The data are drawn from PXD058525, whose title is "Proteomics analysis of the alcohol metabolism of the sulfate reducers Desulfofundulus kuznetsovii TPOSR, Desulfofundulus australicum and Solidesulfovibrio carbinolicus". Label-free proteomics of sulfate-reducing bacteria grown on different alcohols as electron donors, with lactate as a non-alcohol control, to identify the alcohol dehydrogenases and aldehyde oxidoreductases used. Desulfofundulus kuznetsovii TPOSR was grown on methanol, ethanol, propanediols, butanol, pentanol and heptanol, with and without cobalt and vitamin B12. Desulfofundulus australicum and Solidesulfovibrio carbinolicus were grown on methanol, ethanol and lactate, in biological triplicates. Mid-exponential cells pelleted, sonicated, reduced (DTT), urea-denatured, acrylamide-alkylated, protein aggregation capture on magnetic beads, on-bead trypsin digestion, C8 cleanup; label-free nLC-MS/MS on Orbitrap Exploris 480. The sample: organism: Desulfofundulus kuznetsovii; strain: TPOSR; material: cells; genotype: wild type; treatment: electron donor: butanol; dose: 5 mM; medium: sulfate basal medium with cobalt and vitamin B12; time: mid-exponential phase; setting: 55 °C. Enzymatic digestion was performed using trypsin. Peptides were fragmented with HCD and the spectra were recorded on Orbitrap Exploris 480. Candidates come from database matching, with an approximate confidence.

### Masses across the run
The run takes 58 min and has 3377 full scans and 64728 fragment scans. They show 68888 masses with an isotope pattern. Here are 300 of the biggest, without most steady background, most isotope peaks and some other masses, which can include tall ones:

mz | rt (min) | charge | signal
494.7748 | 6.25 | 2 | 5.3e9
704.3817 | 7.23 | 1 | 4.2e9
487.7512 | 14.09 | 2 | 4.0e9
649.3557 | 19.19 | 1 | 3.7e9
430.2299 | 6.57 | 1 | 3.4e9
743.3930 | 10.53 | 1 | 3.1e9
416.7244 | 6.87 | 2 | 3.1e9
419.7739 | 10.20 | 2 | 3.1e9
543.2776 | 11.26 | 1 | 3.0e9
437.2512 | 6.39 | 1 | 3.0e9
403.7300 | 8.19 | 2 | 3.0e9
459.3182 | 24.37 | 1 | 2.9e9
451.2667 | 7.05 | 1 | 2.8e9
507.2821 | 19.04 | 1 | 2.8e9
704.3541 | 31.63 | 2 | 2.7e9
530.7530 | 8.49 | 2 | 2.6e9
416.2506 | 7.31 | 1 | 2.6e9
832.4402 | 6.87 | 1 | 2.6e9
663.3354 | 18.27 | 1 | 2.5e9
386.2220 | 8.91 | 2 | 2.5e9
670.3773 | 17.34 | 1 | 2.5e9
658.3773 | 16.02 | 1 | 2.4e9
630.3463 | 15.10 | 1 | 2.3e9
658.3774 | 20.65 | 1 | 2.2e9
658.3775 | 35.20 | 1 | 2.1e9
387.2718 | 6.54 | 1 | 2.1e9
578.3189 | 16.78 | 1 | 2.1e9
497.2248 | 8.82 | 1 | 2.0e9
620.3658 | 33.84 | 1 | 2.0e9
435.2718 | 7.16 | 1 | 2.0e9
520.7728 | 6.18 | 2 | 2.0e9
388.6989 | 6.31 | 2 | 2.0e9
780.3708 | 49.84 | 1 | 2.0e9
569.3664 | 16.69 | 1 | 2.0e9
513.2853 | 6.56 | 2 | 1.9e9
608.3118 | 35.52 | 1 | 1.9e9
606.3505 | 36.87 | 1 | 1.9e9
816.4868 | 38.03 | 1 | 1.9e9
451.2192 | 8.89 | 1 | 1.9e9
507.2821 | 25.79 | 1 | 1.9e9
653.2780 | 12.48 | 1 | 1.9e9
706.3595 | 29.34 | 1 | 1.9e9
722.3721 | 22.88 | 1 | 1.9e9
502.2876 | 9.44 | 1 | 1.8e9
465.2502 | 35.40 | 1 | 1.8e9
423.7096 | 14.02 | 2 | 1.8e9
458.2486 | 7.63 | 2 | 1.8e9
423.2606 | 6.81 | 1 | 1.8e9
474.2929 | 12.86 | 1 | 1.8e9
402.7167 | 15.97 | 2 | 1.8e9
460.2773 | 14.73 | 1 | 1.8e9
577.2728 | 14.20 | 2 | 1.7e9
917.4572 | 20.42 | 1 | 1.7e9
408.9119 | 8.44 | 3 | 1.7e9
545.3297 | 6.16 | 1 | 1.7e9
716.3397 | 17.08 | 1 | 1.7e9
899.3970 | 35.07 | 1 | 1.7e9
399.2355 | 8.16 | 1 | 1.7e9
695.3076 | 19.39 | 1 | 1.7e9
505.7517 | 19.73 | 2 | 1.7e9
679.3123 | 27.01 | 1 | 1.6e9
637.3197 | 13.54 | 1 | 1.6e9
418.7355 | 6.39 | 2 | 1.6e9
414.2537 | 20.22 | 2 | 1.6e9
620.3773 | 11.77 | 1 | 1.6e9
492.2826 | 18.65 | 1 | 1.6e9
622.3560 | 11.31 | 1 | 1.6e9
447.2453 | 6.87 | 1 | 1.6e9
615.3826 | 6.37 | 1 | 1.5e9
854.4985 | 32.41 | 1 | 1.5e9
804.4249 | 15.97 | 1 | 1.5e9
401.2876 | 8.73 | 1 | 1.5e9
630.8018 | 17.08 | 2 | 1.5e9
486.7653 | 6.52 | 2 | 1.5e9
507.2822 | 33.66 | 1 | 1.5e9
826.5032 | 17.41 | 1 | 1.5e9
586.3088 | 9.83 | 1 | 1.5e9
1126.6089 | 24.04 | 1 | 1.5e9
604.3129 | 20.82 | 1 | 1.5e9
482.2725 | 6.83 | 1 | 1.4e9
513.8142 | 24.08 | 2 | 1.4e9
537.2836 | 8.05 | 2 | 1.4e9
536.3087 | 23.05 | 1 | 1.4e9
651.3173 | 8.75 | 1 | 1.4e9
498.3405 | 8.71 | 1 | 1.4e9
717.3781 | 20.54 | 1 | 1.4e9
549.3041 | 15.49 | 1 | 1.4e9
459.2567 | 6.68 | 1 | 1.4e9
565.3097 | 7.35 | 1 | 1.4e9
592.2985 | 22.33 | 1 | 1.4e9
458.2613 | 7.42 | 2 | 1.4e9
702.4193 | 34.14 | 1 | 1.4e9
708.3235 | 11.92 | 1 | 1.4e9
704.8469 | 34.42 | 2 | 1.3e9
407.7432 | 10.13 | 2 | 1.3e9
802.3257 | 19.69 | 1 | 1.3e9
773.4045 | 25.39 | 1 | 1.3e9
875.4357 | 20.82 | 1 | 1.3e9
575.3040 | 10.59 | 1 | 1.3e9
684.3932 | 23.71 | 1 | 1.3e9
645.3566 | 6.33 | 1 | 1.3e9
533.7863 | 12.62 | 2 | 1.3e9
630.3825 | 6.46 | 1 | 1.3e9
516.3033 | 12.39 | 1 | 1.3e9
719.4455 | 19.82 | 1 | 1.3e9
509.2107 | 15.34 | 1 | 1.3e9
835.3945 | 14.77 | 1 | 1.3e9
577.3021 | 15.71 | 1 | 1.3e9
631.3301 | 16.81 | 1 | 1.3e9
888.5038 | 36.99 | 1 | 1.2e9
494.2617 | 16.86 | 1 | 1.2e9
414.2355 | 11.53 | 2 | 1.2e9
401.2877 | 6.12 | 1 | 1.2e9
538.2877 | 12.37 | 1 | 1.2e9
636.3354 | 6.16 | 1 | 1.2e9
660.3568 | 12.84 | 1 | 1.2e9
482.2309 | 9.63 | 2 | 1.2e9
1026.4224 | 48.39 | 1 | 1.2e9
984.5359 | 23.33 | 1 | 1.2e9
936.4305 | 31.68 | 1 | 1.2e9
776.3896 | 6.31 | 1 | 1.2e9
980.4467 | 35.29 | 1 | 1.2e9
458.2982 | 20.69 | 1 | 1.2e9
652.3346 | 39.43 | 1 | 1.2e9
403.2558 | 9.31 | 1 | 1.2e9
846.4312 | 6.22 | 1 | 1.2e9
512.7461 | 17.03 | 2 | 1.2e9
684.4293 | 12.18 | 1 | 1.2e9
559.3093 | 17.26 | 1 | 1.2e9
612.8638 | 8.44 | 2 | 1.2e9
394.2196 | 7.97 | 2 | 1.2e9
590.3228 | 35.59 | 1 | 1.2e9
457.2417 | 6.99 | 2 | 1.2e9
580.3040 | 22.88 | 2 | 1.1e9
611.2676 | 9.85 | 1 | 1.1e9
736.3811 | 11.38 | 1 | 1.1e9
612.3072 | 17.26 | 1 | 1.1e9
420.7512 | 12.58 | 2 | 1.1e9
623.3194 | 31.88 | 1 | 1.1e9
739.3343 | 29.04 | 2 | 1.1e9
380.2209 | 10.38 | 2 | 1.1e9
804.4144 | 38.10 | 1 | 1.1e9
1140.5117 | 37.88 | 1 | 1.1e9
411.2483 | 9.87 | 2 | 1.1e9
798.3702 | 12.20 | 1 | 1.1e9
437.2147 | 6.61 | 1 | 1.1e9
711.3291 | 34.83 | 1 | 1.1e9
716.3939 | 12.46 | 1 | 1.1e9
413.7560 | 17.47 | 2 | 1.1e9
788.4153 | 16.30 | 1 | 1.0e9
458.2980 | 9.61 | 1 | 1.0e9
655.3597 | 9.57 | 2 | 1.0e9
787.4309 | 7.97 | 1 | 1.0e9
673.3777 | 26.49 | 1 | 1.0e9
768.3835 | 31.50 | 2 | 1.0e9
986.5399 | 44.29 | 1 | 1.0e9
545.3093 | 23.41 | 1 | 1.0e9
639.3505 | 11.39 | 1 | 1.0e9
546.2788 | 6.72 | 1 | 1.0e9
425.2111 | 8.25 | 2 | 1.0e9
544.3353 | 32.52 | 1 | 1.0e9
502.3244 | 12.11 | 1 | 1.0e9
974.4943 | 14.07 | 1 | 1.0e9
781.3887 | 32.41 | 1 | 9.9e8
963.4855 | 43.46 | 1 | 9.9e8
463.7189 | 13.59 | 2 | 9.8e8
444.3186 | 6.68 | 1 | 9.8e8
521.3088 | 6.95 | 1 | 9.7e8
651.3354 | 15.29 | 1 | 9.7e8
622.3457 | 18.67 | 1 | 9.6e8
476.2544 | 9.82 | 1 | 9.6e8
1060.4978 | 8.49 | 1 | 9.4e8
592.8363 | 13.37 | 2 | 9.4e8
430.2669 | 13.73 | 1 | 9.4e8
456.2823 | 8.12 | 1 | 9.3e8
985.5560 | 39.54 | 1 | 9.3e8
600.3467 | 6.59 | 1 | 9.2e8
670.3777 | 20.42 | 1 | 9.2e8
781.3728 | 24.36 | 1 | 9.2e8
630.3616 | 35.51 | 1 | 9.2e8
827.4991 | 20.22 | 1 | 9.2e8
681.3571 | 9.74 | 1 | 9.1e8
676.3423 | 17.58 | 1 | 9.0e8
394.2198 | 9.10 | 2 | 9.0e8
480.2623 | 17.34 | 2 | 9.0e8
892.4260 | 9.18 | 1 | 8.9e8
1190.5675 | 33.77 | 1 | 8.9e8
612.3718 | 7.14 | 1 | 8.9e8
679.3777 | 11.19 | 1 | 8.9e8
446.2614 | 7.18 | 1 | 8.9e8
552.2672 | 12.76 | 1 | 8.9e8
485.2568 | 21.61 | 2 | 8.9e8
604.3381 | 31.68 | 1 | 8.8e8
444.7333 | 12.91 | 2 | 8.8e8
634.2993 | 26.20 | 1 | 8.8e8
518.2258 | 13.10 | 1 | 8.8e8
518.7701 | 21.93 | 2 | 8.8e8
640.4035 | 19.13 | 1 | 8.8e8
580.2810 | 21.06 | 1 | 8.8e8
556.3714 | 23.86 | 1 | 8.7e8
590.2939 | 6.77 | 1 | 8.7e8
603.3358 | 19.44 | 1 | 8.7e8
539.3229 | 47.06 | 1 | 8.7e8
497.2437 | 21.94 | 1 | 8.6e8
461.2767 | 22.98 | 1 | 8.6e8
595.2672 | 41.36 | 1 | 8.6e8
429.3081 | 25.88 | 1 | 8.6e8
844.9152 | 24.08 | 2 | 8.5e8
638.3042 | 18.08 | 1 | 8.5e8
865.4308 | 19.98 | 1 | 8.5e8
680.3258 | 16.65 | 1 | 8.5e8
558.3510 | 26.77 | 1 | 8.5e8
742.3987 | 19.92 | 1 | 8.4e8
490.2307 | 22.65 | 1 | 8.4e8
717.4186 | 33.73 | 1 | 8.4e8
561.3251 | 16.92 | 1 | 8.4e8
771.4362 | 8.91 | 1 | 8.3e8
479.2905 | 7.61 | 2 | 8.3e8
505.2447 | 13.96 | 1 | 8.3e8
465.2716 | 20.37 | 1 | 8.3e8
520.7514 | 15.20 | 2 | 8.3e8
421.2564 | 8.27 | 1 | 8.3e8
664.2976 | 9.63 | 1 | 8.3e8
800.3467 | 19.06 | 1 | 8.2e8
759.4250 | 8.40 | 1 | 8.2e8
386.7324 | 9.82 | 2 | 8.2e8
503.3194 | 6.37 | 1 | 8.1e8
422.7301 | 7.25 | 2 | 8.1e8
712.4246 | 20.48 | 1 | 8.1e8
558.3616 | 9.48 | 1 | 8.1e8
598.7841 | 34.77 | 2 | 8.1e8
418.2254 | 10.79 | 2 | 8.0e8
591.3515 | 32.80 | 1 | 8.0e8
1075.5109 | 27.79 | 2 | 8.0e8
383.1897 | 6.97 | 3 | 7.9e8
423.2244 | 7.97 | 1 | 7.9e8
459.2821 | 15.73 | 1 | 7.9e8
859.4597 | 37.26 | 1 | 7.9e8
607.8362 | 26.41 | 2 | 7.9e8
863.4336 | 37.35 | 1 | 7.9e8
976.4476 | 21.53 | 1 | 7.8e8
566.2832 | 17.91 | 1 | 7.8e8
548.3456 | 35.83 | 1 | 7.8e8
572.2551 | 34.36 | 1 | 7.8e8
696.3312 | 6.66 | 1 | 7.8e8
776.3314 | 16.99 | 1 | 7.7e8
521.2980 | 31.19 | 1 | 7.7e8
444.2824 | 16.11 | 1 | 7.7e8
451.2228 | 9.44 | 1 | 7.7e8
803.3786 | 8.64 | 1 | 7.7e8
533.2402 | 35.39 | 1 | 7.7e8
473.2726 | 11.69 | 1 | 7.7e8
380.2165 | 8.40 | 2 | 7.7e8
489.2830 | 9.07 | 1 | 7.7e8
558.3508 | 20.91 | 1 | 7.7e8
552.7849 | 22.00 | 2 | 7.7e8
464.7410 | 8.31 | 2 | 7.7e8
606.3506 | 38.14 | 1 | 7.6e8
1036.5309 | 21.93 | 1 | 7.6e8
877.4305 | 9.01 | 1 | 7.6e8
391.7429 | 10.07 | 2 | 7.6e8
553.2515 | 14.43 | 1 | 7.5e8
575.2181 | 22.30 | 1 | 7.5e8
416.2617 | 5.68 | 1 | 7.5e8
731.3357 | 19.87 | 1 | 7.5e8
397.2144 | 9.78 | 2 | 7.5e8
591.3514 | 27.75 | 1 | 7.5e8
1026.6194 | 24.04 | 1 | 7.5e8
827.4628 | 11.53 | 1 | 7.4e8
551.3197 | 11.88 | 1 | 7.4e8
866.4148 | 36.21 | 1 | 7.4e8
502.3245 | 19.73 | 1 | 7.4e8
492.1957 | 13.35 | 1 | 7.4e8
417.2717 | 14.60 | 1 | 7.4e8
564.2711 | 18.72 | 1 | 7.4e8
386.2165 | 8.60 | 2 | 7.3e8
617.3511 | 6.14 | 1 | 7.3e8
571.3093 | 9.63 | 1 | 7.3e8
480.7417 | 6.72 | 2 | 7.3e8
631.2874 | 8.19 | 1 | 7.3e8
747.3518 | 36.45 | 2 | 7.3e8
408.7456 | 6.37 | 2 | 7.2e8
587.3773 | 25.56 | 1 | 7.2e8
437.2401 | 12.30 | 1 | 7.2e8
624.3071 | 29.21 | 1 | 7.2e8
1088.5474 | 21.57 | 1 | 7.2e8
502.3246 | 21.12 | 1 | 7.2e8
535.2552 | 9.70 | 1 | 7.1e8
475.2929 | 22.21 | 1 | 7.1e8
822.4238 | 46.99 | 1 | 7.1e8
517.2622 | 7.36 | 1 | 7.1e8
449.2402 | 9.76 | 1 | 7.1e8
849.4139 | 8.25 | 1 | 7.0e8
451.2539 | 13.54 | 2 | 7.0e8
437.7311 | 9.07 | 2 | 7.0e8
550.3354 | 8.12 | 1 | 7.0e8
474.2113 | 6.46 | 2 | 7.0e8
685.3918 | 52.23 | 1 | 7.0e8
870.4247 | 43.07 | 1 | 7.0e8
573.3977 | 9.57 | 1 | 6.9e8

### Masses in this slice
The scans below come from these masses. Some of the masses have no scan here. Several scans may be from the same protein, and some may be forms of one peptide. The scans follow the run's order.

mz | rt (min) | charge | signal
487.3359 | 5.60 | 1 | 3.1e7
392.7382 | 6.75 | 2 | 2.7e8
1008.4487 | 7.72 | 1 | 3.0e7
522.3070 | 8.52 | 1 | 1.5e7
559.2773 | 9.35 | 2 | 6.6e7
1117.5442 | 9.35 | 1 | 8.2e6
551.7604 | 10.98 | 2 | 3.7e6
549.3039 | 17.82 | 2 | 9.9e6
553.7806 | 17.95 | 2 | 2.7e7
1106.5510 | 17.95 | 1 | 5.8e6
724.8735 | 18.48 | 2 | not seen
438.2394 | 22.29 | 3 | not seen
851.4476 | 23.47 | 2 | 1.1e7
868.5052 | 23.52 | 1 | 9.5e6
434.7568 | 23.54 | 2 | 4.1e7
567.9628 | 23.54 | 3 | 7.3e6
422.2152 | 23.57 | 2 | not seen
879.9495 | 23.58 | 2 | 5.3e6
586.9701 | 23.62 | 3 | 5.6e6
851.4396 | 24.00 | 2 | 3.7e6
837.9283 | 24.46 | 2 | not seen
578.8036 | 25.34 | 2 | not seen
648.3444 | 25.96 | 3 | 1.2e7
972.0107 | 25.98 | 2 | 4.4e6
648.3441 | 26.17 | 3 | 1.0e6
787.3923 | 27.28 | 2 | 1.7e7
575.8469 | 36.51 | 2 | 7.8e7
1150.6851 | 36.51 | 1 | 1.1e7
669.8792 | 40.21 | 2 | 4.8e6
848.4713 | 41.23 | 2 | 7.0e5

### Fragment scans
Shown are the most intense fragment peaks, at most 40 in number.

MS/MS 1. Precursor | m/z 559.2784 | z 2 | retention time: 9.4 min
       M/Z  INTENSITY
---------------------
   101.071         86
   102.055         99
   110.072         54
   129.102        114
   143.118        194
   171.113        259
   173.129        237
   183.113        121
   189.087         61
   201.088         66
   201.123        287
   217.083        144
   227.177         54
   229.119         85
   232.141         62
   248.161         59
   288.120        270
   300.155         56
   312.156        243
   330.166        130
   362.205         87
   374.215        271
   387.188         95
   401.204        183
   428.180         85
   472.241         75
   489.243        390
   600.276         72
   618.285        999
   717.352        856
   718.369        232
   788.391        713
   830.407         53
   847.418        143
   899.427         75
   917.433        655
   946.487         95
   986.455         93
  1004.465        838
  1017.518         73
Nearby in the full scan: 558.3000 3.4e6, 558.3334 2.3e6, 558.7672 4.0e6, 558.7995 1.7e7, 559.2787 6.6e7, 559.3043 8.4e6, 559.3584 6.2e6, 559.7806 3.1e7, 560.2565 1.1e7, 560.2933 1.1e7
Suggested sequence: ISEAVEDAAGR (prob. 99%)
Fragment ions: 618.285 = y6+; 717.352 = y7+; 1004.465 = y10+; 788.391 = y8+; 917.433 = y9+; 489.243 = y5+; 201.123 = b2+; 374.215 = y4+; 288.120 = internal SEA; 171.113 = internal AV; 312.156 = b3-H2O+; 173.129 = a2+; 143.118 = internal AV-CO; 401.204 = b4+; 217.083 = internal SE; 330.166 = b3+; 183.113 = b2-H2O+; 102.055 = Imm-E; 387.188 = internal SEAV; 986.455 = y10-H2O+; 229.119 = internal VE; 899.427 = y9-H2O+; 600.276 = y6-H2O+; 201.088 = internal EA; 232.141 = y2+; 189.087 = internal SE-CO; 300.155 = internal EAV

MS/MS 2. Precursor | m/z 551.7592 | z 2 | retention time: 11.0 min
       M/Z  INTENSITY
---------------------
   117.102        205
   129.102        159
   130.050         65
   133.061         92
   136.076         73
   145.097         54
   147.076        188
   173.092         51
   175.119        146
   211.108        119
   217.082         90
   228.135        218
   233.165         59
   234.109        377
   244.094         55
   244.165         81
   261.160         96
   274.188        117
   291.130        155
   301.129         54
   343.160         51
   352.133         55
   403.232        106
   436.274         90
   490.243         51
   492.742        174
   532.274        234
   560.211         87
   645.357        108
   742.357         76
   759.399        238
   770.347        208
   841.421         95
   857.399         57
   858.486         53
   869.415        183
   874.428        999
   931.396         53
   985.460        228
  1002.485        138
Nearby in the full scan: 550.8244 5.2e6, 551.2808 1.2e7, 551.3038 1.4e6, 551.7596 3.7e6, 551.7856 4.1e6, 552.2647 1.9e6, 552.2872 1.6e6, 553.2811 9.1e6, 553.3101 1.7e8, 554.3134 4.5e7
Suggested sequence: YHGDSPLVSQ (prob. 90%)
Fragment ions: 234.109 = y2+; 770.347 = b7+; 147.076 = y1+; 869.415 = b8+; 841.421 = a8+; 217.082 = y2-NH3+; 560.211 = b5+; 742.357 = a7+; 136.076 = Imm-Y; 130.050 = y1-NH3+; 301.129 = b2+

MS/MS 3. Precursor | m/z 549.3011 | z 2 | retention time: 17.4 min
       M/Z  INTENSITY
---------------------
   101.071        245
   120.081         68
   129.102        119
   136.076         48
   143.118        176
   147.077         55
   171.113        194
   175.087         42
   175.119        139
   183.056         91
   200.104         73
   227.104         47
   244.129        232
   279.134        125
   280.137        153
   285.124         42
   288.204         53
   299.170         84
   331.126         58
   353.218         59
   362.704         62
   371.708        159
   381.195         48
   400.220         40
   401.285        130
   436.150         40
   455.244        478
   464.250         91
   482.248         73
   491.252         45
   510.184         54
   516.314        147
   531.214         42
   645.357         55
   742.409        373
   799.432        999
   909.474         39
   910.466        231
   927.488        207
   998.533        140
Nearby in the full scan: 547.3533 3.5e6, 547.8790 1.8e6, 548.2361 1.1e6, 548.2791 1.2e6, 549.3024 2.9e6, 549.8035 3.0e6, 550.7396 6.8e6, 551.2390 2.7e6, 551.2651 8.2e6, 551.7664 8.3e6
Suggested sequence: VAQGPEDLIR (prob. 99%)
Fragment ions: 799.432 = y7+; 455.244 = y8-H2O++; 742.409 = y6+; 101.071 = Imm-Q; 910.466 = y8-NH3+; 927.488 = y8+; 171.113 = b2+; 143.118 = a2+; 371.708 = y6++; 516.314 = y4+; 998.533 = y9+; 175.119 = y1+; 401.285 = y3+; 464.250 = y8++; 299.170 = b3+; 200.104 = internal AQ; 362.704 = y6-H2O++; 645.357 = y5+; 288.204 = y2+; 227.104 = internal PE; 491.252 = y9-NH3++; 400.220 = y7++; 909.474 = y8-H2O+

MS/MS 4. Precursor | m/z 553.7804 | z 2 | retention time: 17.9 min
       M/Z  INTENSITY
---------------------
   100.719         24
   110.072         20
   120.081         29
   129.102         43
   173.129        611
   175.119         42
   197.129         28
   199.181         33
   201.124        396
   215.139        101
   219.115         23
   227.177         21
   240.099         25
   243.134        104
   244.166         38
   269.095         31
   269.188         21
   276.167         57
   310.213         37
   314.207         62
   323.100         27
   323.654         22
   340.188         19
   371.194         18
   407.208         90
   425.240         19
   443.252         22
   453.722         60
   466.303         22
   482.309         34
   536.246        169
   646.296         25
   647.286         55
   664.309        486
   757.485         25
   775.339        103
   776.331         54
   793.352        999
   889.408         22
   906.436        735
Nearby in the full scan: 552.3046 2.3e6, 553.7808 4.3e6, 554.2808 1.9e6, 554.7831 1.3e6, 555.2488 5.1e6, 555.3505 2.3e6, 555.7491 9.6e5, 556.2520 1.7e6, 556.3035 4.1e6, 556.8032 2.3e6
Suggested sequence: SLIEQEMTR (prob. 99%)
Fragment ions: 793.352 = y6+; 906.436 = y7+; 173.129 = a2+; 664.309 = y5+; 201.124 = b2+; 536.246 = y4+; 243.134 = internal IE; 775.339 = y6-H2O+; 215.139 = internal IE-CO; 407.208 = y3+; 314.207 = b3+; 453.722 = y7++; 276.167 = y2+; 647.286 = y5-NH3+; 776.331 = y6-NH3+; 175.119 = y1+; 199.181 = internal LI-CO; 646.296 = y5-H2O+; 889.408 = y7-NH3+; 443.252 = b4+; 323.654 = y5-H2O++; 227.177 = internal LI; 425.240 = b4-H2O+; 371.194 = internal IEQ

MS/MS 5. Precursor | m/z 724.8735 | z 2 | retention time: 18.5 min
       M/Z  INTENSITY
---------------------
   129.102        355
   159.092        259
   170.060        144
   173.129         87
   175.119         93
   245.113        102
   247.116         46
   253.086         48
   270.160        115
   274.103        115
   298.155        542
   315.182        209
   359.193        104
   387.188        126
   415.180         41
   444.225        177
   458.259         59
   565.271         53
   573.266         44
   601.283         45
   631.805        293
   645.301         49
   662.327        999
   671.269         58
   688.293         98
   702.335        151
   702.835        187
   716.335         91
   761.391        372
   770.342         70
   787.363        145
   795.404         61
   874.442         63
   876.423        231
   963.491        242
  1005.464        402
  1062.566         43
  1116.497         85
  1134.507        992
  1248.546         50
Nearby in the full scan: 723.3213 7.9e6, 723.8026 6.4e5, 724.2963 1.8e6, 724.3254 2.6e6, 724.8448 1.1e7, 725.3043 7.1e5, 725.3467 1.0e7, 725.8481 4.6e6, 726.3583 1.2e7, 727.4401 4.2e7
Suggested sequence: SEGIVPAPESAHAIA (prob. 80%)
Fragment ions: 963.491 = y10+; 387.188 = b4+; 274.103 = b3+; 359.193 = a4+; 795.404 = y8+; 1062.566 = y11+

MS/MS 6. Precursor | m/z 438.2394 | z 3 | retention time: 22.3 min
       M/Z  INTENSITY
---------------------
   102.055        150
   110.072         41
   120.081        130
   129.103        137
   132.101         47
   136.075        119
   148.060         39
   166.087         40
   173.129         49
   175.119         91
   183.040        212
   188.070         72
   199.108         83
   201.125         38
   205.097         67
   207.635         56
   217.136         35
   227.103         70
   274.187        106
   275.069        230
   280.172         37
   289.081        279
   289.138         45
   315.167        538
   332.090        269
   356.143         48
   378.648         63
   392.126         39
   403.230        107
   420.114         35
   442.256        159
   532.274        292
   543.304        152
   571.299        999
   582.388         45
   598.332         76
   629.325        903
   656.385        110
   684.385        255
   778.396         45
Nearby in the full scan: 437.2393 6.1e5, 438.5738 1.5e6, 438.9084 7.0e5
Suggested sequence: RWVEIPEEVR (prob. 99%)
Fragment ions: 571.299 = b4+; 629.325 = y5+; 315.167 = y5++; 532.274 = y4+; 684.385 = b5+; 442.256 = b3+; 543.304 = a4+; 102.055 = Imm-E; 656.385 = a5+; 403.230 = y3+; 274.187 = y2+; 175.119 = y1+; 199.108 = internal PE-CO; 227.103 = internal PE; 356.143 = internal PEE

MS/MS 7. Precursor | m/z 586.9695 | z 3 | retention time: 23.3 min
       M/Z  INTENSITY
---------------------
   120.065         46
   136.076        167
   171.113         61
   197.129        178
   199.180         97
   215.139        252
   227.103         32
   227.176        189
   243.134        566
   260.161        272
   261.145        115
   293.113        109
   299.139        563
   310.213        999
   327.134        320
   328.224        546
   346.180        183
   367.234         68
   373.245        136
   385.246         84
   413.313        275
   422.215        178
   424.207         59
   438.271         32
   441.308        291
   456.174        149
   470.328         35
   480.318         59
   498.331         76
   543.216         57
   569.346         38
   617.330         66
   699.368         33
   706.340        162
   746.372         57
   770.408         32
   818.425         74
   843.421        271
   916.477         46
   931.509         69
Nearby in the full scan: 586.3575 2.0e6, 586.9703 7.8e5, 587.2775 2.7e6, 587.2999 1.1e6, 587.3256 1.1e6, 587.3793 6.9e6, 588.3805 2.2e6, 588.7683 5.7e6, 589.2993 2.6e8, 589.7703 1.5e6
Suggested sequence: GKLEDYPLPEEELAR (prob. 80%)
Fragment ions: 843.421 = y7+; 422.215 = y7++; 136.076 = Imm-Y; 706.340 = b6+; 617.330 = y5+; 746.372 = y6+; 916.477 = b8+

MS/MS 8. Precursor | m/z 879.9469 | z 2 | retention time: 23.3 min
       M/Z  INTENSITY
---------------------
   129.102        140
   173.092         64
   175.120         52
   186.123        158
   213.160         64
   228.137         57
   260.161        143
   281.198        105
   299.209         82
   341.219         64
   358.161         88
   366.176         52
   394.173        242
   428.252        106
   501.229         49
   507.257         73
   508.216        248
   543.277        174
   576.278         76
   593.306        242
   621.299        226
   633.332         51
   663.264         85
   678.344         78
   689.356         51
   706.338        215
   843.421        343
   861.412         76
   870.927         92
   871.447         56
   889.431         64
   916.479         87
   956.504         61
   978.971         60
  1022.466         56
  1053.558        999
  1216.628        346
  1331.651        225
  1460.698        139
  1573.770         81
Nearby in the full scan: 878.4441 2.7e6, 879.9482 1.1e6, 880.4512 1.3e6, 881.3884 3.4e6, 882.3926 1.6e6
Suggested sequence: GKLEDYPLPEEELAR (prob. 99%)
Fragment ions: 1053.558 = y9+; 1216.628 = y10+; 843.421 = y7+; 1331.651 = y11+; 706.338 = b6+; 543.277 = b5+; 186.123 = b2+; 1460.698 = y12+; 428.252 = b4+; 281.198 = b3-H2O+; 358.161 = internal LED; 916.479 = b8+; 299.209 = b3+; 1573.770 = y13+; 678.344 = a6+; 956.504 = y8+; 871.447 = precursor-NH3++; 175.120 = y1+

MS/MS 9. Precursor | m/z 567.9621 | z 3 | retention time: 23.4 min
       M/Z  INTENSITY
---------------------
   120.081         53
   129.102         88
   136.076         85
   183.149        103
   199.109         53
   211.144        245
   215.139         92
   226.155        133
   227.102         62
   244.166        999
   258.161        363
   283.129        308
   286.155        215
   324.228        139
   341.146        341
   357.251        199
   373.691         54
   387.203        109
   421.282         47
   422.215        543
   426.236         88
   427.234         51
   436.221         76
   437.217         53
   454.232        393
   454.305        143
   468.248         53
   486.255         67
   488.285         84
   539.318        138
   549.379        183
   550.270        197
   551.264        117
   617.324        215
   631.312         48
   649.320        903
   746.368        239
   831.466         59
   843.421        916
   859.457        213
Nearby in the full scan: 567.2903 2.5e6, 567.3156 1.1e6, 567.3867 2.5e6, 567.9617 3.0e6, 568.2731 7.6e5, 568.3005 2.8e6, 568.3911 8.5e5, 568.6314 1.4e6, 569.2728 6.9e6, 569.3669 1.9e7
Against scan 8, the neutral mass is about 57.01 Da lighter. The peaks in common include scan 8's y7+. Shifted by that mass: that scan's b5+ to 486.255 (b4+ here), b6+ to 649.320 (b5+ here), b8+ to 859.457 (b7+ here).
Suggested sequence: KLEDYPLPEEELAR (prob. 90%)
Fragment ions: 843.421 = y7+; 649.320 = b5+; 422.215 = y7++; 211.144 = internal PL; 746.368 = b6+; 617.324 = y5+; 859.457 = b7+; 183.149 = internal PL-CO; 136.076 = Imm-Y; 488.285 = y4+; 486.255 = b4+; 227.102 = internal PE; 831.466 = a7+; 373.691 = b6++; 468.248 = b4-H2O+; 199.109 = internal PE-CO; 631.312 = b5-H2O+

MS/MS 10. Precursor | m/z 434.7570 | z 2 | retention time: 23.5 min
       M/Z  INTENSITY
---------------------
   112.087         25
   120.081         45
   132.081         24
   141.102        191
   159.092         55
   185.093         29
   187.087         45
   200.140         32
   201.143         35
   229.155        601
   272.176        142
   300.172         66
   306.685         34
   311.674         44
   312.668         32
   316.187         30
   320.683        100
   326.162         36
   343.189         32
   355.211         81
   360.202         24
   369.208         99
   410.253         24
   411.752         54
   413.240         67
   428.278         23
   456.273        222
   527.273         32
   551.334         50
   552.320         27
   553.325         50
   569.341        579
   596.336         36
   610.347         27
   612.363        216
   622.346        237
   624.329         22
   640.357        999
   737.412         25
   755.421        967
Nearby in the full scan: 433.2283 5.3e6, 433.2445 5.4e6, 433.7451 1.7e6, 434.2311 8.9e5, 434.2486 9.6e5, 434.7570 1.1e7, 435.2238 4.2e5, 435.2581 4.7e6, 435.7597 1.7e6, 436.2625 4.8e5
Suggested sequence: LWRPSPL (prob. 99%)
Fragment ions: 640.357 = b5+; 755.421 = y6+; 229.155 = y2+; 569.341 = y5+; 622.346 = b5-H2O+; 456.273 = b3+; 612.363 = a5+; 272.176 = a2+; 320.683 = b5++; 369.208 = b6++; 413.240 = y4+; 300.172 = b2+; 159.092 = Imm-W; 551.334 = y5-H2O+; 553.325 = b4+; 311.674 = b5-H2O++; 527.273 = internal WRPS; 343.189 = internal WR; 316.187 = y3+; 185.093 = internal PS; 552.320 = y5-NH3+; 112.087 = Imm-R-NH3; 737.412 = b6+; 360.202 = b6-H2O++; 428.278 = a3+

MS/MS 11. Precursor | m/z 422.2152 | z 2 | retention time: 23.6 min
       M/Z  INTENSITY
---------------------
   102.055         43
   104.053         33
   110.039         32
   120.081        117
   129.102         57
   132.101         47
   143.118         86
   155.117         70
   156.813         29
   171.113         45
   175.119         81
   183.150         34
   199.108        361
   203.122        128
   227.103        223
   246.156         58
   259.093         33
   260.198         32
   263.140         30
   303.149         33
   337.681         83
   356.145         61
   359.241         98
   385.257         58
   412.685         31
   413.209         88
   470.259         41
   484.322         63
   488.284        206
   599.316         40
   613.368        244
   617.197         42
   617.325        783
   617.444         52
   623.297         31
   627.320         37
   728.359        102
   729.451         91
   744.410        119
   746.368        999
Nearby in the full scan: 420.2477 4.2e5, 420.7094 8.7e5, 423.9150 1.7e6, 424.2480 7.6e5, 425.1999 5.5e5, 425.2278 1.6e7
Suggested sequence: PEEELAR (prob. 99%)
Fragment ions: 746.368 = y6+; 617.325 = y5+; 199.108 = a2+; 227.103 = b2+; 488.284 = y4+; 728.359 = y6-H2O+; 359.241 = y3+; 413.209 = precursor-H2O++; 175.119 = y1+; 356.145 = b3+; 246.156 = y2+; 102.055 = Imm-E; 599.316 = y5-H2O+; 259.093 = internal EE

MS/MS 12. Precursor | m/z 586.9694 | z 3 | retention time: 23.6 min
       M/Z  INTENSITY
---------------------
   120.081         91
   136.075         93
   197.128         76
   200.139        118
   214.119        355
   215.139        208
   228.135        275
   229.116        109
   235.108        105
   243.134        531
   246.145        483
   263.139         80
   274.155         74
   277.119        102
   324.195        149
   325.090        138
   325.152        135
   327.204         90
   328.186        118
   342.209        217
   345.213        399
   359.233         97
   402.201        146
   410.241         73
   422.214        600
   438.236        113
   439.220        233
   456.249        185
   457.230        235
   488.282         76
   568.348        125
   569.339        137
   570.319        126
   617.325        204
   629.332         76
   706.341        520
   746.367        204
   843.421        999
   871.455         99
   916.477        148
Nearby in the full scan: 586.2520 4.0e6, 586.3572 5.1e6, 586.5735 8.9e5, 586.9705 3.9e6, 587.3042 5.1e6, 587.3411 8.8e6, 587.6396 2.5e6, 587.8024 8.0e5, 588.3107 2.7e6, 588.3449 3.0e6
Same neutral mass as scan 8, at another charge and at about the same time. The peaks in common include scan 8's b6+, b8+ and y7+.
Suggested sequence: GKLEDYPLPEEELAR (prob. 99%)
Fragment ions: 843.421 = y7+; 422.214 = y7++; 243.134 = internal LE; 706.341 = b6+; 215.139 = internal LE-CO; 746.367 = y6+; 617.325 = y5+; 916.477 = b8+; 402.201 = b7++; 136.075 = Imm-Y; 263.139 = b5-H2O++; 488.282 = y4+; 410.241 = b4-H2O+

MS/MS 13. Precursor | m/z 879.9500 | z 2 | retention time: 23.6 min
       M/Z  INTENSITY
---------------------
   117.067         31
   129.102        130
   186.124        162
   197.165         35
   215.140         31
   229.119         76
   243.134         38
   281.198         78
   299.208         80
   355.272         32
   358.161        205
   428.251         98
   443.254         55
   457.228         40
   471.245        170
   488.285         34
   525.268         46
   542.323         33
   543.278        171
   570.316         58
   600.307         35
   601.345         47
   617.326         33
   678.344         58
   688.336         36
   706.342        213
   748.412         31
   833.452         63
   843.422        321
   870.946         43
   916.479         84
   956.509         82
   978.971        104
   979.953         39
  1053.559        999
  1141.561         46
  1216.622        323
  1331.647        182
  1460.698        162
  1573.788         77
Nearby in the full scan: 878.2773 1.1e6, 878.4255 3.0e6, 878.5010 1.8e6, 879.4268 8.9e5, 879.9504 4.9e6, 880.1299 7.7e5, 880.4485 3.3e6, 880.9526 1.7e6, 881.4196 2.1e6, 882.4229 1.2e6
Same neutral mass as scan 12, in a different charge state and at about the same time. Recurring here: scan 12's b6+, b8+, y4+, y5+ and y7+.
Suggested sequence: GKLEDYPLPEEELAR (prob. 99%)
Fragment ions: 1053.559 = y9+; 1216.622 = y10+; 843.422 = y7+; 706.342 = b6+; 358.161 = internal LED; 1331.647 = y11+; 543.278 = b5+; 1460.698 = y12+; 186.124 = b2+; 428.251 = b4+; 916.479 = b8+; 956.509 = y8+; 299.208 = b3+; 281.198 = b3-H2O+; 1573.788 = y13+; 678.344 = a6+; 525.268 = b5-H2O+; 870.946 = precursor-H2O++; 243.134 = internal LE; 688.336 = b6-H2O+; 488.285 = y4+; 617.326 = y5+; 215.140 = internal LE-CO

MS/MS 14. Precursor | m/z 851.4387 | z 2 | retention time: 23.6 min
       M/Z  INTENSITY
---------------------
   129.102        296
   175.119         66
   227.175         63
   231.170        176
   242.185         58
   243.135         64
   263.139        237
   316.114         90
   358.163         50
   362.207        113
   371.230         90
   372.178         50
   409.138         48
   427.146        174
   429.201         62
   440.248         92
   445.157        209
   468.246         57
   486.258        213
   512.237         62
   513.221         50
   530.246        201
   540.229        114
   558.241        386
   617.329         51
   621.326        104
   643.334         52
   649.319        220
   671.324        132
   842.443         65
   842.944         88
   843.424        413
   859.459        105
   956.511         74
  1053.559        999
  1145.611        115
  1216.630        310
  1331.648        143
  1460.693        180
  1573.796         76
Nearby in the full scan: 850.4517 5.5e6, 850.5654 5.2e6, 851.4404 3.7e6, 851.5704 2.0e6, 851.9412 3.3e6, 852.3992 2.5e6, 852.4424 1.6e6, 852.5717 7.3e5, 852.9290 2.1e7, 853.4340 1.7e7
Same neutral mass as scan 9, at another charge and at about the same time. Recurring here: scan 9's b4+, b5+, b7+, y5+ and y7+.
Suggested sequence: KLEDYPLPEEELAR (prob. 99%)
Fragment ions: 1053.559 = y9+; 843.424 = y7+; 1216.630 = y10+; 649.319 = b5+; 486.258 = b4+; 1460.693 = y12+; 1331.648 = y11+; 859.459 = b7+; 621.326 = a5+; 371.230 = b3+; 842.944 = precursor-H2O++ isotope; 1573.796 = y13+; 956.511 = b8+; 175.119 = y1+; 842.443 = precursor-H2O++; 243.135 = internal LE; 242.185 = b2+; 468.246 = b4-H2O+; 617.329 = y5+; 358.163 = internal LED; 372.178 = internal EEL

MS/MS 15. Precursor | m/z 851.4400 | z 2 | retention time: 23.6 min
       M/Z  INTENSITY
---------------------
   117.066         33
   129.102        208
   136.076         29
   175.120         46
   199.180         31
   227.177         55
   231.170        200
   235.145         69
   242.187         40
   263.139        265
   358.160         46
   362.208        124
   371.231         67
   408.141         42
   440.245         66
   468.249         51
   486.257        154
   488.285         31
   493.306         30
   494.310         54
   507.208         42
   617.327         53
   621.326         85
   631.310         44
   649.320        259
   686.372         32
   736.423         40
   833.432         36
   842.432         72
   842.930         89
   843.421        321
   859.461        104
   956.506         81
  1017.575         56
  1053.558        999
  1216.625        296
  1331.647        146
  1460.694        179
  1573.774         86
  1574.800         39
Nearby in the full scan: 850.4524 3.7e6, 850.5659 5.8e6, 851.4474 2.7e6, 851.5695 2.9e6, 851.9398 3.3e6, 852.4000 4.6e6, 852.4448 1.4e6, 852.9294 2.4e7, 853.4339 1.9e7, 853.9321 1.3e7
The same neutral mass as scan 9, at another charge and at about the same time. The peaks in common include scan 9's b4+, b5+, b7+, y4+, y5+ and y7+.
Suggested sequence: KLEDYPLPEEELAR (prob. 99%)
Fragment ions: 1053.558 = y9+; 843.421 = y7+; 1216.625 = y10+; 649.320 = b5+; 1460.694 = y12+; 486.257 = b4+; 1331.647 = y11+; 859.461 = b7+; 842.930 = precursor-NH3++; 1573.774 = y13+; 621.326 = a5+; 956.506 = b8+; 842.432 = precursor-H2O++; 371.231 = b3+; 617.327 = y5+; 468.249 = b4-H2O+; 358.160 = internal LED; 175.120 = y1+; 631.310 = b5-H2O+; 408.141 = internal EDY; 242.187 = b2+; 488.285 = y4+; 136.076 = Imm-Y

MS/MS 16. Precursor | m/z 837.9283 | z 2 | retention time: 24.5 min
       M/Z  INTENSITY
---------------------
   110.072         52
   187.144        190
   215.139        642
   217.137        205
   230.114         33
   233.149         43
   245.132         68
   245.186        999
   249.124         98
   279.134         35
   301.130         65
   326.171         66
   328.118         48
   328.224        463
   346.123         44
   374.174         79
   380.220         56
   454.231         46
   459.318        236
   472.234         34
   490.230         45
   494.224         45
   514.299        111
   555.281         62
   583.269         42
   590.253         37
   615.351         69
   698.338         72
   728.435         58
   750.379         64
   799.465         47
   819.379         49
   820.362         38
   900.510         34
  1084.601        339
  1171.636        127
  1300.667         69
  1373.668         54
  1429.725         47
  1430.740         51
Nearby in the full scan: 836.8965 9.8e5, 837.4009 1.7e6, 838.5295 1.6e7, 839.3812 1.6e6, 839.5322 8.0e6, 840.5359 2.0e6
Suggested sequence: MIEESPSTALTPELR with an M+1 precursor (prob. 99%)
Fragment ions: 1084.601 = y10+; 217.137 = a2+; 1171.636 = y11+; 514.299 = y4+; 374.174 = b3+; 615.351 = y5+; 1300.667 = y12+; 245.132 = b2+; 728.435 = y6+; 1430.740 = y13+ isotope; 1429.725 = y13+; 799.465 = y7+; 346.123 = internal EES; 590.253 = b5+; 900.510 = y8+

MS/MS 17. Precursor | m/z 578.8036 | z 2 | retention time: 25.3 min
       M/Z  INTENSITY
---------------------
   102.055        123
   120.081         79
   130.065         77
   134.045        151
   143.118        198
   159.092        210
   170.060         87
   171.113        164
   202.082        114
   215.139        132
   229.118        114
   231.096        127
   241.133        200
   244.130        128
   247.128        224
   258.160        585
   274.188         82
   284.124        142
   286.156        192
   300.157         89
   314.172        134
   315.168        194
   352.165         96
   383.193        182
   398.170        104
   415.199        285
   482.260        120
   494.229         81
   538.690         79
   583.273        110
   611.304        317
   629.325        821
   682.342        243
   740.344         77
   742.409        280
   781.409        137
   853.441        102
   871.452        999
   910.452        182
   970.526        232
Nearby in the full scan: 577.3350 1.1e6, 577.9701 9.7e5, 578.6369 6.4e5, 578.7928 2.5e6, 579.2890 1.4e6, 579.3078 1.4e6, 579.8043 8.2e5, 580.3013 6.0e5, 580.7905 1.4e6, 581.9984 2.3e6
Relative to scan 6, this peptide measures about 156.10 Da lighter. The peaks in common include that scan's y2+, y5+ and y5++. Shifted by that mass: scan 6's b3+ to 286.156 (b2+ here), b4+ to 415.199 (b3+ here).
Suggested sequence: WVEIPEEVR (prob. 99%)
Fragment ions: 871.452 = y7+; 629.325 = y5+; 258.160 = a2+; 415.199 = b3+; 742.409 = y6+; 970.526 = y8+; 159.092 = Imm-W; 315.168 = y5++; 286.156 = b2+; 102.055 = Imm-E; 229.118 = internal VE; 853.441 = y7-H2O+; 274.188 = y2+

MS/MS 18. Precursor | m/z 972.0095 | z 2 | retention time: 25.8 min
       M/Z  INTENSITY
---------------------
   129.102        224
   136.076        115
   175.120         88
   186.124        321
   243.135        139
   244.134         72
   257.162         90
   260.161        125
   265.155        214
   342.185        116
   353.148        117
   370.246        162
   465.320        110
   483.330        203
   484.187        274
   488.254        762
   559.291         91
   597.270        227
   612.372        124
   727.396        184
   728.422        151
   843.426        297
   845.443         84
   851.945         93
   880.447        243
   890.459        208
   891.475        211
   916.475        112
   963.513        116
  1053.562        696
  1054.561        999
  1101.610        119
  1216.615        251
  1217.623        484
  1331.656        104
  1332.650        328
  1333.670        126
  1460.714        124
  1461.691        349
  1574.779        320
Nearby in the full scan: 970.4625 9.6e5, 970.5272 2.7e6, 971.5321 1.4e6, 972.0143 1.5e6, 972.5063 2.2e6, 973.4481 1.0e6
Against scan 13, the neutral mass is about 184.12 Da heavier. Recurring here: that scan's y7+, y9+, y10+, y11+ and y12+. Moved by the same mass: scan 13's b2+ to 370.246 (b4+ here), b3+ to 483.330 (b5+ here), b4+ to 612.372 (b6+ here), b5+ to 727.396 (b7+ here), b6+ to 890.459 (b8+ here).
Suggested sequence: LAGKLEDYPLPEEELAR (prob. 90%)
Fragment ions: 1053.562 = y9+; 843.426 = y7+; 1216.615 = y10+; 890.459 = b8+; 483.330 = b5+; 727.396 = b7+; 370.246 = b4+; 612.372 = b6+; 1460.714 = y12+; 963.513 = precursor-NH3++; 136.076 = Imm-Y; 465.320 = b5-H2O+; 1331.656 = y11+; 257.162 = internal AGK; 175.120 = y1+

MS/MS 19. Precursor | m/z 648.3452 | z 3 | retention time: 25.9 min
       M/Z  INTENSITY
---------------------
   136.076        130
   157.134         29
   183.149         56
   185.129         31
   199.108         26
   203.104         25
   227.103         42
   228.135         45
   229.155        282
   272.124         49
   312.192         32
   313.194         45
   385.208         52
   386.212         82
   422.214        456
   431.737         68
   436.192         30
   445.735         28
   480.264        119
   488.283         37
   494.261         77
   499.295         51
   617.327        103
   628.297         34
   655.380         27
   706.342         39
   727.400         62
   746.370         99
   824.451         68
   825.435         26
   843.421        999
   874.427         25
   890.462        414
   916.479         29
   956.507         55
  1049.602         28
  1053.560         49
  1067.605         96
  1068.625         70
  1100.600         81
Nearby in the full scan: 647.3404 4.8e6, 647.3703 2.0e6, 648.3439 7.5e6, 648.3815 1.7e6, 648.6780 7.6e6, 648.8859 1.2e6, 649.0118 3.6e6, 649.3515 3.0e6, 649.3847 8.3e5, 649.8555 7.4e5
Same neutral mass as scan 18, in a different charge state and at about the same time. The peaks in common include that scan's b7+, b8+, y7+ and y9+.
Suggested sequence: LAGKLEDYPLPEEELAR (prob. 99%)
Fragment ions: 843.421 = y7+; 422.214 = y7++; 890.462 = b8+; 136.076 = Imm-Y; 617.327 = y5+; 746.370 = y6+; 1100.600 = b10+; 494.261 = b9++; 727.400 = b7+; 956.507 = y8+; 1053.560 = y9+; 227.103 = internal PE; 488.283 = y4+; 185.129 = b2+; 157.134 = a2+; 445.735 = b8++; 199.108 = internal PE-CO

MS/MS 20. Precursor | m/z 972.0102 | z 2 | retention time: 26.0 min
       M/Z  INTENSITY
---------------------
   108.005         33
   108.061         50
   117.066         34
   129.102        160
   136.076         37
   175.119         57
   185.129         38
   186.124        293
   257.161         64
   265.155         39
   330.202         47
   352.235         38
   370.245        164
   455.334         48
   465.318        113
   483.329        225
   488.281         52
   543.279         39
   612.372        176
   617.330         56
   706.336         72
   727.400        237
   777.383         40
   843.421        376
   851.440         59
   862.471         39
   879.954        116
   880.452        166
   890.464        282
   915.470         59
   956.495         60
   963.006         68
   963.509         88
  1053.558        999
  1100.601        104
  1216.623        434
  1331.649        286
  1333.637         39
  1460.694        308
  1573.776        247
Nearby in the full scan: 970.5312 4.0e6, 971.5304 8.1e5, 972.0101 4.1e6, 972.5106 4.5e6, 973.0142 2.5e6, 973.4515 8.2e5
Same precursor as scan 18 and at about the same time. The peaks in common include scan 18's b7+, b8+, y1+, y7+, y9+, y10+, y11+ and y12+.
Suggested sequence: LAGKLEDYPLPEEELAR (prob. 99%)
Fragment ions: 1053.558 = y9+; 1216.623 = y10+; 843.421 = y7+; 1460.694 = y12+; 186.124 = internal GK; 1331.649 = y11+; 890.464 = b8+; 1573.776 = y13+; 727.400 = b7+; 483.329 = b5+; 612.372 = b6+; 880.452 = y15++ isotope; 370.245 = b4+; 879.954 = y15++; 465.318 = b5-H2O+; 1100.601 = b10+; 963.509 = precursor-H2O++ isotope; 963.006 = precursor-H2O++; 257.161 = internal AGK; 915.470 = y16++; 851.440 = y14++; 175.119 = y1+; 617.330 = y5+; 488.281 = y4+; 455.334 = a5+; 862.471 = a8+; 185.129 = b2+; 352.235 = b4-H2O+; 136.076 = Imm-Y

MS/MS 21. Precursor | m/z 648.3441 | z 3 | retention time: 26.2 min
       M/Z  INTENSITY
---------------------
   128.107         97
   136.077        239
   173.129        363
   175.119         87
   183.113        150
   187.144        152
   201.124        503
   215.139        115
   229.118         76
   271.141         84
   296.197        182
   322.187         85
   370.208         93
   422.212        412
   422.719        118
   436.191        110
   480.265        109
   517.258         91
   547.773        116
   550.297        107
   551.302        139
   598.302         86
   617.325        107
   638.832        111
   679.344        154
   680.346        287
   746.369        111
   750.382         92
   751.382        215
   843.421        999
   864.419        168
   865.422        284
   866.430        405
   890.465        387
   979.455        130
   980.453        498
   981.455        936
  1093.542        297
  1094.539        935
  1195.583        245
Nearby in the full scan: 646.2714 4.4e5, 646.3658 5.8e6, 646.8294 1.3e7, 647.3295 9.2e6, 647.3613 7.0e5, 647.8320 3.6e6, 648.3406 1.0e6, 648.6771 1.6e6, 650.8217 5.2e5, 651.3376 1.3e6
The same precursor as scan 19 and at about the same time. Recurring here: scan 19's b8+, y5+, y6+, y7+ and y7++.
Suggested sequence: LAGKLEDYPLPEEELAR (prob. 90%)
Fragment ions: 843.421 = y7+; 422.212 = y7++; 890.465 = b8+; 136.077 = Imm-Y; 746.369 = y6+; 617.325 = y5+; 175.119 = y1+

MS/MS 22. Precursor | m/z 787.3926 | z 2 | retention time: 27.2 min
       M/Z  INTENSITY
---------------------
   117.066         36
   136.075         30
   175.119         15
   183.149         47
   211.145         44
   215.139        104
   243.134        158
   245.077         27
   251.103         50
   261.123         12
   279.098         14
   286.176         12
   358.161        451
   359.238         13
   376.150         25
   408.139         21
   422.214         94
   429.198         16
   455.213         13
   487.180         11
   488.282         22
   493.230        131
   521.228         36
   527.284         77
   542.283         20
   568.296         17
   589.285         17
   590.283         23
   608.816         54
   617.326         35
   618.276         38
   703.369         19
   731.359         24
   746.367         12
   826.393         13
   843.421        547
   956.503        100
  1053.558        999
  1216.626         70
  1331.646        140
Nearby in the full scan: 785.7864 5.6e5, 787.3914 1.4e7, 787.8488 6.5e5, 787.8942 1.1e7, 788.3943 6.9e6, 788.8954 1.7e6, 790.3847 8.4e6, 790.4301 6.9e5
Relative to scan 14, the neutral mass is about 128.09 Da lighter. The peaks in common include scan 14's y1+, y5+, y7+, y9+, y10+ and y11+. Moved by the same mass: that scan's b3+ to 243.134 (b2+ here), b4+ to 358.161 (b3+ here), b5+ to 521.228 (b4+ here), b7+ to 731.359 (b6+ here).
Suggested sequence: LEDYPLPEEELAR (prob. 99%)
Fragment ions: 1053.558 = y9+; 843.421 = y7+; 358.161 = b3+; 243.134 = b2+; 1331.646 = y11+; 493.230 = a4+; 215.139 = a2+; 956.503 = y8+; 422.214 = y7++; 527.284 = y9++; 1216.626 = y10+; 608.816 = y10++; 251.103 = internal DY-CO; 183.149 = internal PL-CO; 211.145 = internal PL; 618.276 = b5+; 521.228 = b4+; 617.326 = y5+; 136.075 = Imm-Y; 245.077 = internal ED; 376.150 = internal DYP; 731.359 = b6+; 590.283 = a5+; 488.282 = y4+; 408.139 = internal EDY; 703.369 = a6+; 175.119 = y1+; 279.098 = internal DY; 359.238 = y3+; 826.393 = y7-NH3+; 746.367 = y6+; 261.123 = internal YP

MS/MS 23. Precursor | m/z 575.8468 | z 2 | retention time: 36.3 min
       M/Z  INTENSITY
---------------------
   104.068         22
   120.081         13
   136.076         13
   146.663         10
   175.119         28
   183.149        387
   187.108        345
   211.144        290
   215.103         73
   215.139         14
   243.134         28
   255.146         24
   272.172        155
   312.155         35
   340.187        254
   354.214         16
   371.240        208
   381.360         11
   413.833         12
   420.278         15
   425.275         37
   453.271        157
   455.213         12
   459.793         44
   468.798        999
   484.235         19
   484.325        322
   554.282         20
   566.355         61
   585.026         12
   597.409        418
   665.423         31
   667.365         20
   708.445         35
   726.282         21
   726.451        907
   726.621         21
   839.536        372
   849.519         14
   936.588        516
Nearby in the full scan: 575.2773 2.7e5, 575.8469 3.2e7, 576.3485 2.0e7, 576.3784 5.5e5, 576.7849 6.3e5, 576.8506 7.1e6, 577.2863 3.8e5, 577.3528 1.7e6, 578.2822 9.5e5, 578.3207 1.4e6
Suggested sequence: DVPLELIVPR (prob. 99%)
Fragment ions: 468.798 = y8++; 726.451 = y6+; 936.588 = y8+; 597.409 = y5+; 183.149 = internal PL-CO; 839.536 = y7+; 187.108 = a2+; 484.325 = y4+; 211.144 = internal PL; 340.187 = internal PLE; 371.240 = y3+; 453.271 = internal PLEL; 272.172 = y2+; 215.103 = b2+; 566.355 = internal PLELI; 459.793 = y8-H2O++; 312.155 = b3+; 708.445 = y6-H2O+; 665.423 = internal PLELIV; 175.119 = y1+; 243.134 = internal LE; 255.146 = y2-NH3+; 554.282 = b5+; 667.365 = b6+; 354.214 = y3-NH3+; 215.139 = internal LE-CO

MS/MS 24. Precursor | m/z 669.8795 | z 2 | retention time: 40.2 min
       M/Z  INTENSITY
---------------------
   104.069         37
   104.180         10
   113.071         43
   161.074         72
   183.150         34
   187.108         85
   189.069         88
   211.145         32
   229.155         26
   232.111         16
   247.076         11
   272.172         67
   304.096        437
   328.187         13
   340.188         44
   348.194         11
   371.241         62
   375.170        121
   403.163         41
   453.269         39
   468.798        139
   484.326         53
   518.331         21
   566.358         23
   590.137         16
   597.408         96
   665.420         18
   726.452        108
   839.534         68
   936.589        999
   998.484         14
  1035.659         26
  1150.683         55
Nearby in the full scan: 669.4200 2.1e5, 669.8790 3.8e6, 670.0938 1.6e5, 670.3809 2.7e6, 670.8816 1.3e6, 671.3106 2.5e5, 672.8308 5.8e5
Relative to scan 23, the neutral mass is about 188.07 Da heavier. Shared peaks include that scan's y2+, y3+, y4+, y5+, y6+, y7+, y8+ and y8++. Moved by the same mass: scan 23's b2+ to 403.163 (b4+ here).
Suggested sequence: GMDVPLELIVPR (prob. 99%)
Fragment ions: 936.589 = y8+; 304.096 = b3+; 468.798 = y8++; 375.170 = a4+; 726.452 = y6+; 597.408 = y5+; 189.069 = b2+; 161.074 = a2+; 839.534 = y7+; 272.172 = y2+; 371.241 = y3+; 1150.683 = y10+; 484.326 = y4+; 340.188 = internal PLE; 403.163 = b4+; 453.269 = internal PLEL; 183.150 = internal PL-CO; 211.145 = internal PL; 1035.659 = y9+; 566.358 = internal PLELI; 518.331 = y9++; 665.420 = internal PLELIV; 247.076 = internal MD

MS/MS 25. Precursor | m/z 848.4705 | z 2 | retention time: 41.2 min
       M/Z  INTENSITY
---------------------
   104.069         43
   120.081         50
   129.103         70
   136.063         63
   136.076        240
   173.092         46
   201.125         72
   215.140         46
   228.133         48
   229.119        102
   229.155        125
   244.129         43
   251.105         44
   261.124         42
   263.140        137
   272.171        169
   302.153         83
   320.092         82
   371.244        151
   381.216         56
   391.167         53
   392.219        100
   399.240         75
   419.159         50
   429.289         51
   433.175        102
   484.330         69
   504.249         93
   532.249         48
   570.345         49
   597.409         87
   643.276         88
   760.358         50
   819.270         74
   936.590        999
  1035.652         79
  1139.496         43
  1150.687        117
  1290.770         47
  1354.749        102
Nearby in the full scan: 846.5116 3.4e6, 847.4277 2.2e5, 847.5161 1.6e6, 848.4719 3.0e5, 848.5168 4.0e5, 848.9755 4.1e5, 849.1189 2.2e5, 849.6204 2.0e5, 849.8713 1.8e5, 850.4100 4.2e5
Against scan 24, this peptide measures about 357.18 Da heavier. Shared peaks include scan 24's y2+, y3+, y4+, y5+, y8+, y9+ and y10+. Moved by the same mass: that scan's b4+ to 760.358 (b7+ here).
Suggested sequence: EVLGM[Oxidation]DVPLELIVPR (prob. 99%)
Fragment ions: 936.590 = y8+; 272.171 = y2+; 371.244 = y3+; 1150.687 = y10+; 1354.749 = y12+; 433.175 = internal LGM[Oxidation]D; 229.119 = b2+; 643.276 = b6-H2O+; 597.409 = y5+; 320.092 = internal GM[Oxidation]D; 1035.652 = y9+; 201.125 = a2+; 484.330 = y4+; 381.216 = b4-H2O+; 419.159 = internal GM[Oxidation]DV; 760.358 = b7+

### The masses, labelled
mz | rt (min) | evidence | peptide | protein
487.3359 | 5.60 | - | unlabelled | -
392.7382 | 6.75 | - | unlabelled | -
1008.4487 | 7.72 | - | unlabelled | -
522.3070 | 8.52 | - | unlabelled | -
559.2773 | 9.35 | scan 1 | ISEAVEDAAGR | trpB
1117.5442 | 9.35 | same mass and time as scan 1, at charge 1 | ISEAVEDAAGR | trpB
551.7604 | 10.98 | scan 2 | YHGDSPLVSQ | trpB
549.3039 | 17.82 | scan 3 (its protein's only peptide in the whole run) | VAQGPEDLIR | Biotin carboxylase (A0A1M6GLE0) (rests on one peptide)
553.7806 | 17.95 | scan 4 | SLIEQEMTR | trpB
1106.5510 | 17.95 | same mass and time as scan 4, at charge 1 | SLIEQEMTR | trpB
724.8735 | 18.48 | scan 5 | SEGIVPAPESAHAIA (uncertain) | trpB, if the peptide is right
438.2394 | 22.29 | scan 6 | RWVEIPEEVR | trpB
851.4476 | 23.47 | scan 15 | KLEDYPLPEEELAR | trpB
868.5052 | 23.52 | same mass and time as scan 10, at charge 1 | LWRPSPL | trpB
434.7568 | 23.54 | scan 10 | LWRPSPL | trpB
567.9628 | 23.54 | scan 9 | KLEDYPLPEEELAR | trpB
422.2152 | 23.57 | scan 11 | PEEELAR | trpB
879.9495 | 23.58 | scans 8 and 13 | GKLEDYPLPEEELAR | trpB
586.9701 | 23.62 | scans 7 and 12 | GKLEDYPLPEEELAR | trpB
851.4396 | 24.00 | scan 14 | KLEDYPLPEEELAR | trpB
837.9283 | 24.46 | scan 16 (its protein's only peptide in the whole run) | MIEESPSTALTPELR with an M+1 precursor | Biotin carboxylase (A0A1M6GLE0) (rests on one peptide)
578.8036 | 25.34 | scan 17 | WVEIPEEVR | trpB
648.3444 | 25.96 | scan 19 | LAGKLEDYPLPEEELAR | trpB
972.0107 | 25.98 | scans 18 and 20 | LAGKLEDYPLPEEELAR | trpB
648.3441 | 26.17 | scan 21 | LAGKLEDYPLPEEELAR | trpB
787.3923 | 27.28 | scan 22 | LEDYPLPEEELAR | trpB
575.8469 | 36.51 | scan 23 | DVPLELIVPR | DRTGG domain-containing protein (A0A1M6EMC6)
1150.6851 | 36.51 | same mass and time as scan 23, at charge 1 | DVPLELIVPR | DRTGG domain-containing protein (A0A1M6EMC6)
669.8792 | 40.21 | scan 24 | GMDVPLELIVPR | DRTGG domain-containing protein (A0A1M6EMC6)
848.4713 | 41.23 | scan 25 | EVLGM[Oxidation]DVPLELIVPR | DRTGG domain-containing protein (A0A1M6EMC6)

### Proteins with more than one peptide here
- Scans 1, 2, 4, 6, 8, 9, 10, 11, 12, 13, 14, 15, 17, 18, 19, 20, 21 and 22: 11 peptides of Tryptophan synthase beta chain (trpB, A0A1M6HEH4, Desulfofundulus thermosubterraneus). These scans cover residues 52-60, 62-71, 76-82, 210-220, 340-349 and 427-443 of its 454 residues. Scans 5 and 7 may belong here too.
- Scans 3 and 16: 2 peptides of Biotin carboxylase (SAMN02745219_01776, A0A1M6GLE0, Desulfofundulus thermosubterraneus). These scans cover residues 170-179 and 238-252 of its 448 residues.
- Scans 23, 24 and 25: 3 peptides of DRTGG domain-containing protein (SAMN02745219_01242, A0A1M6EMC6, Desulfofundulus thermosubterraneus). These scans cover residues 57-71 of its 349 residues.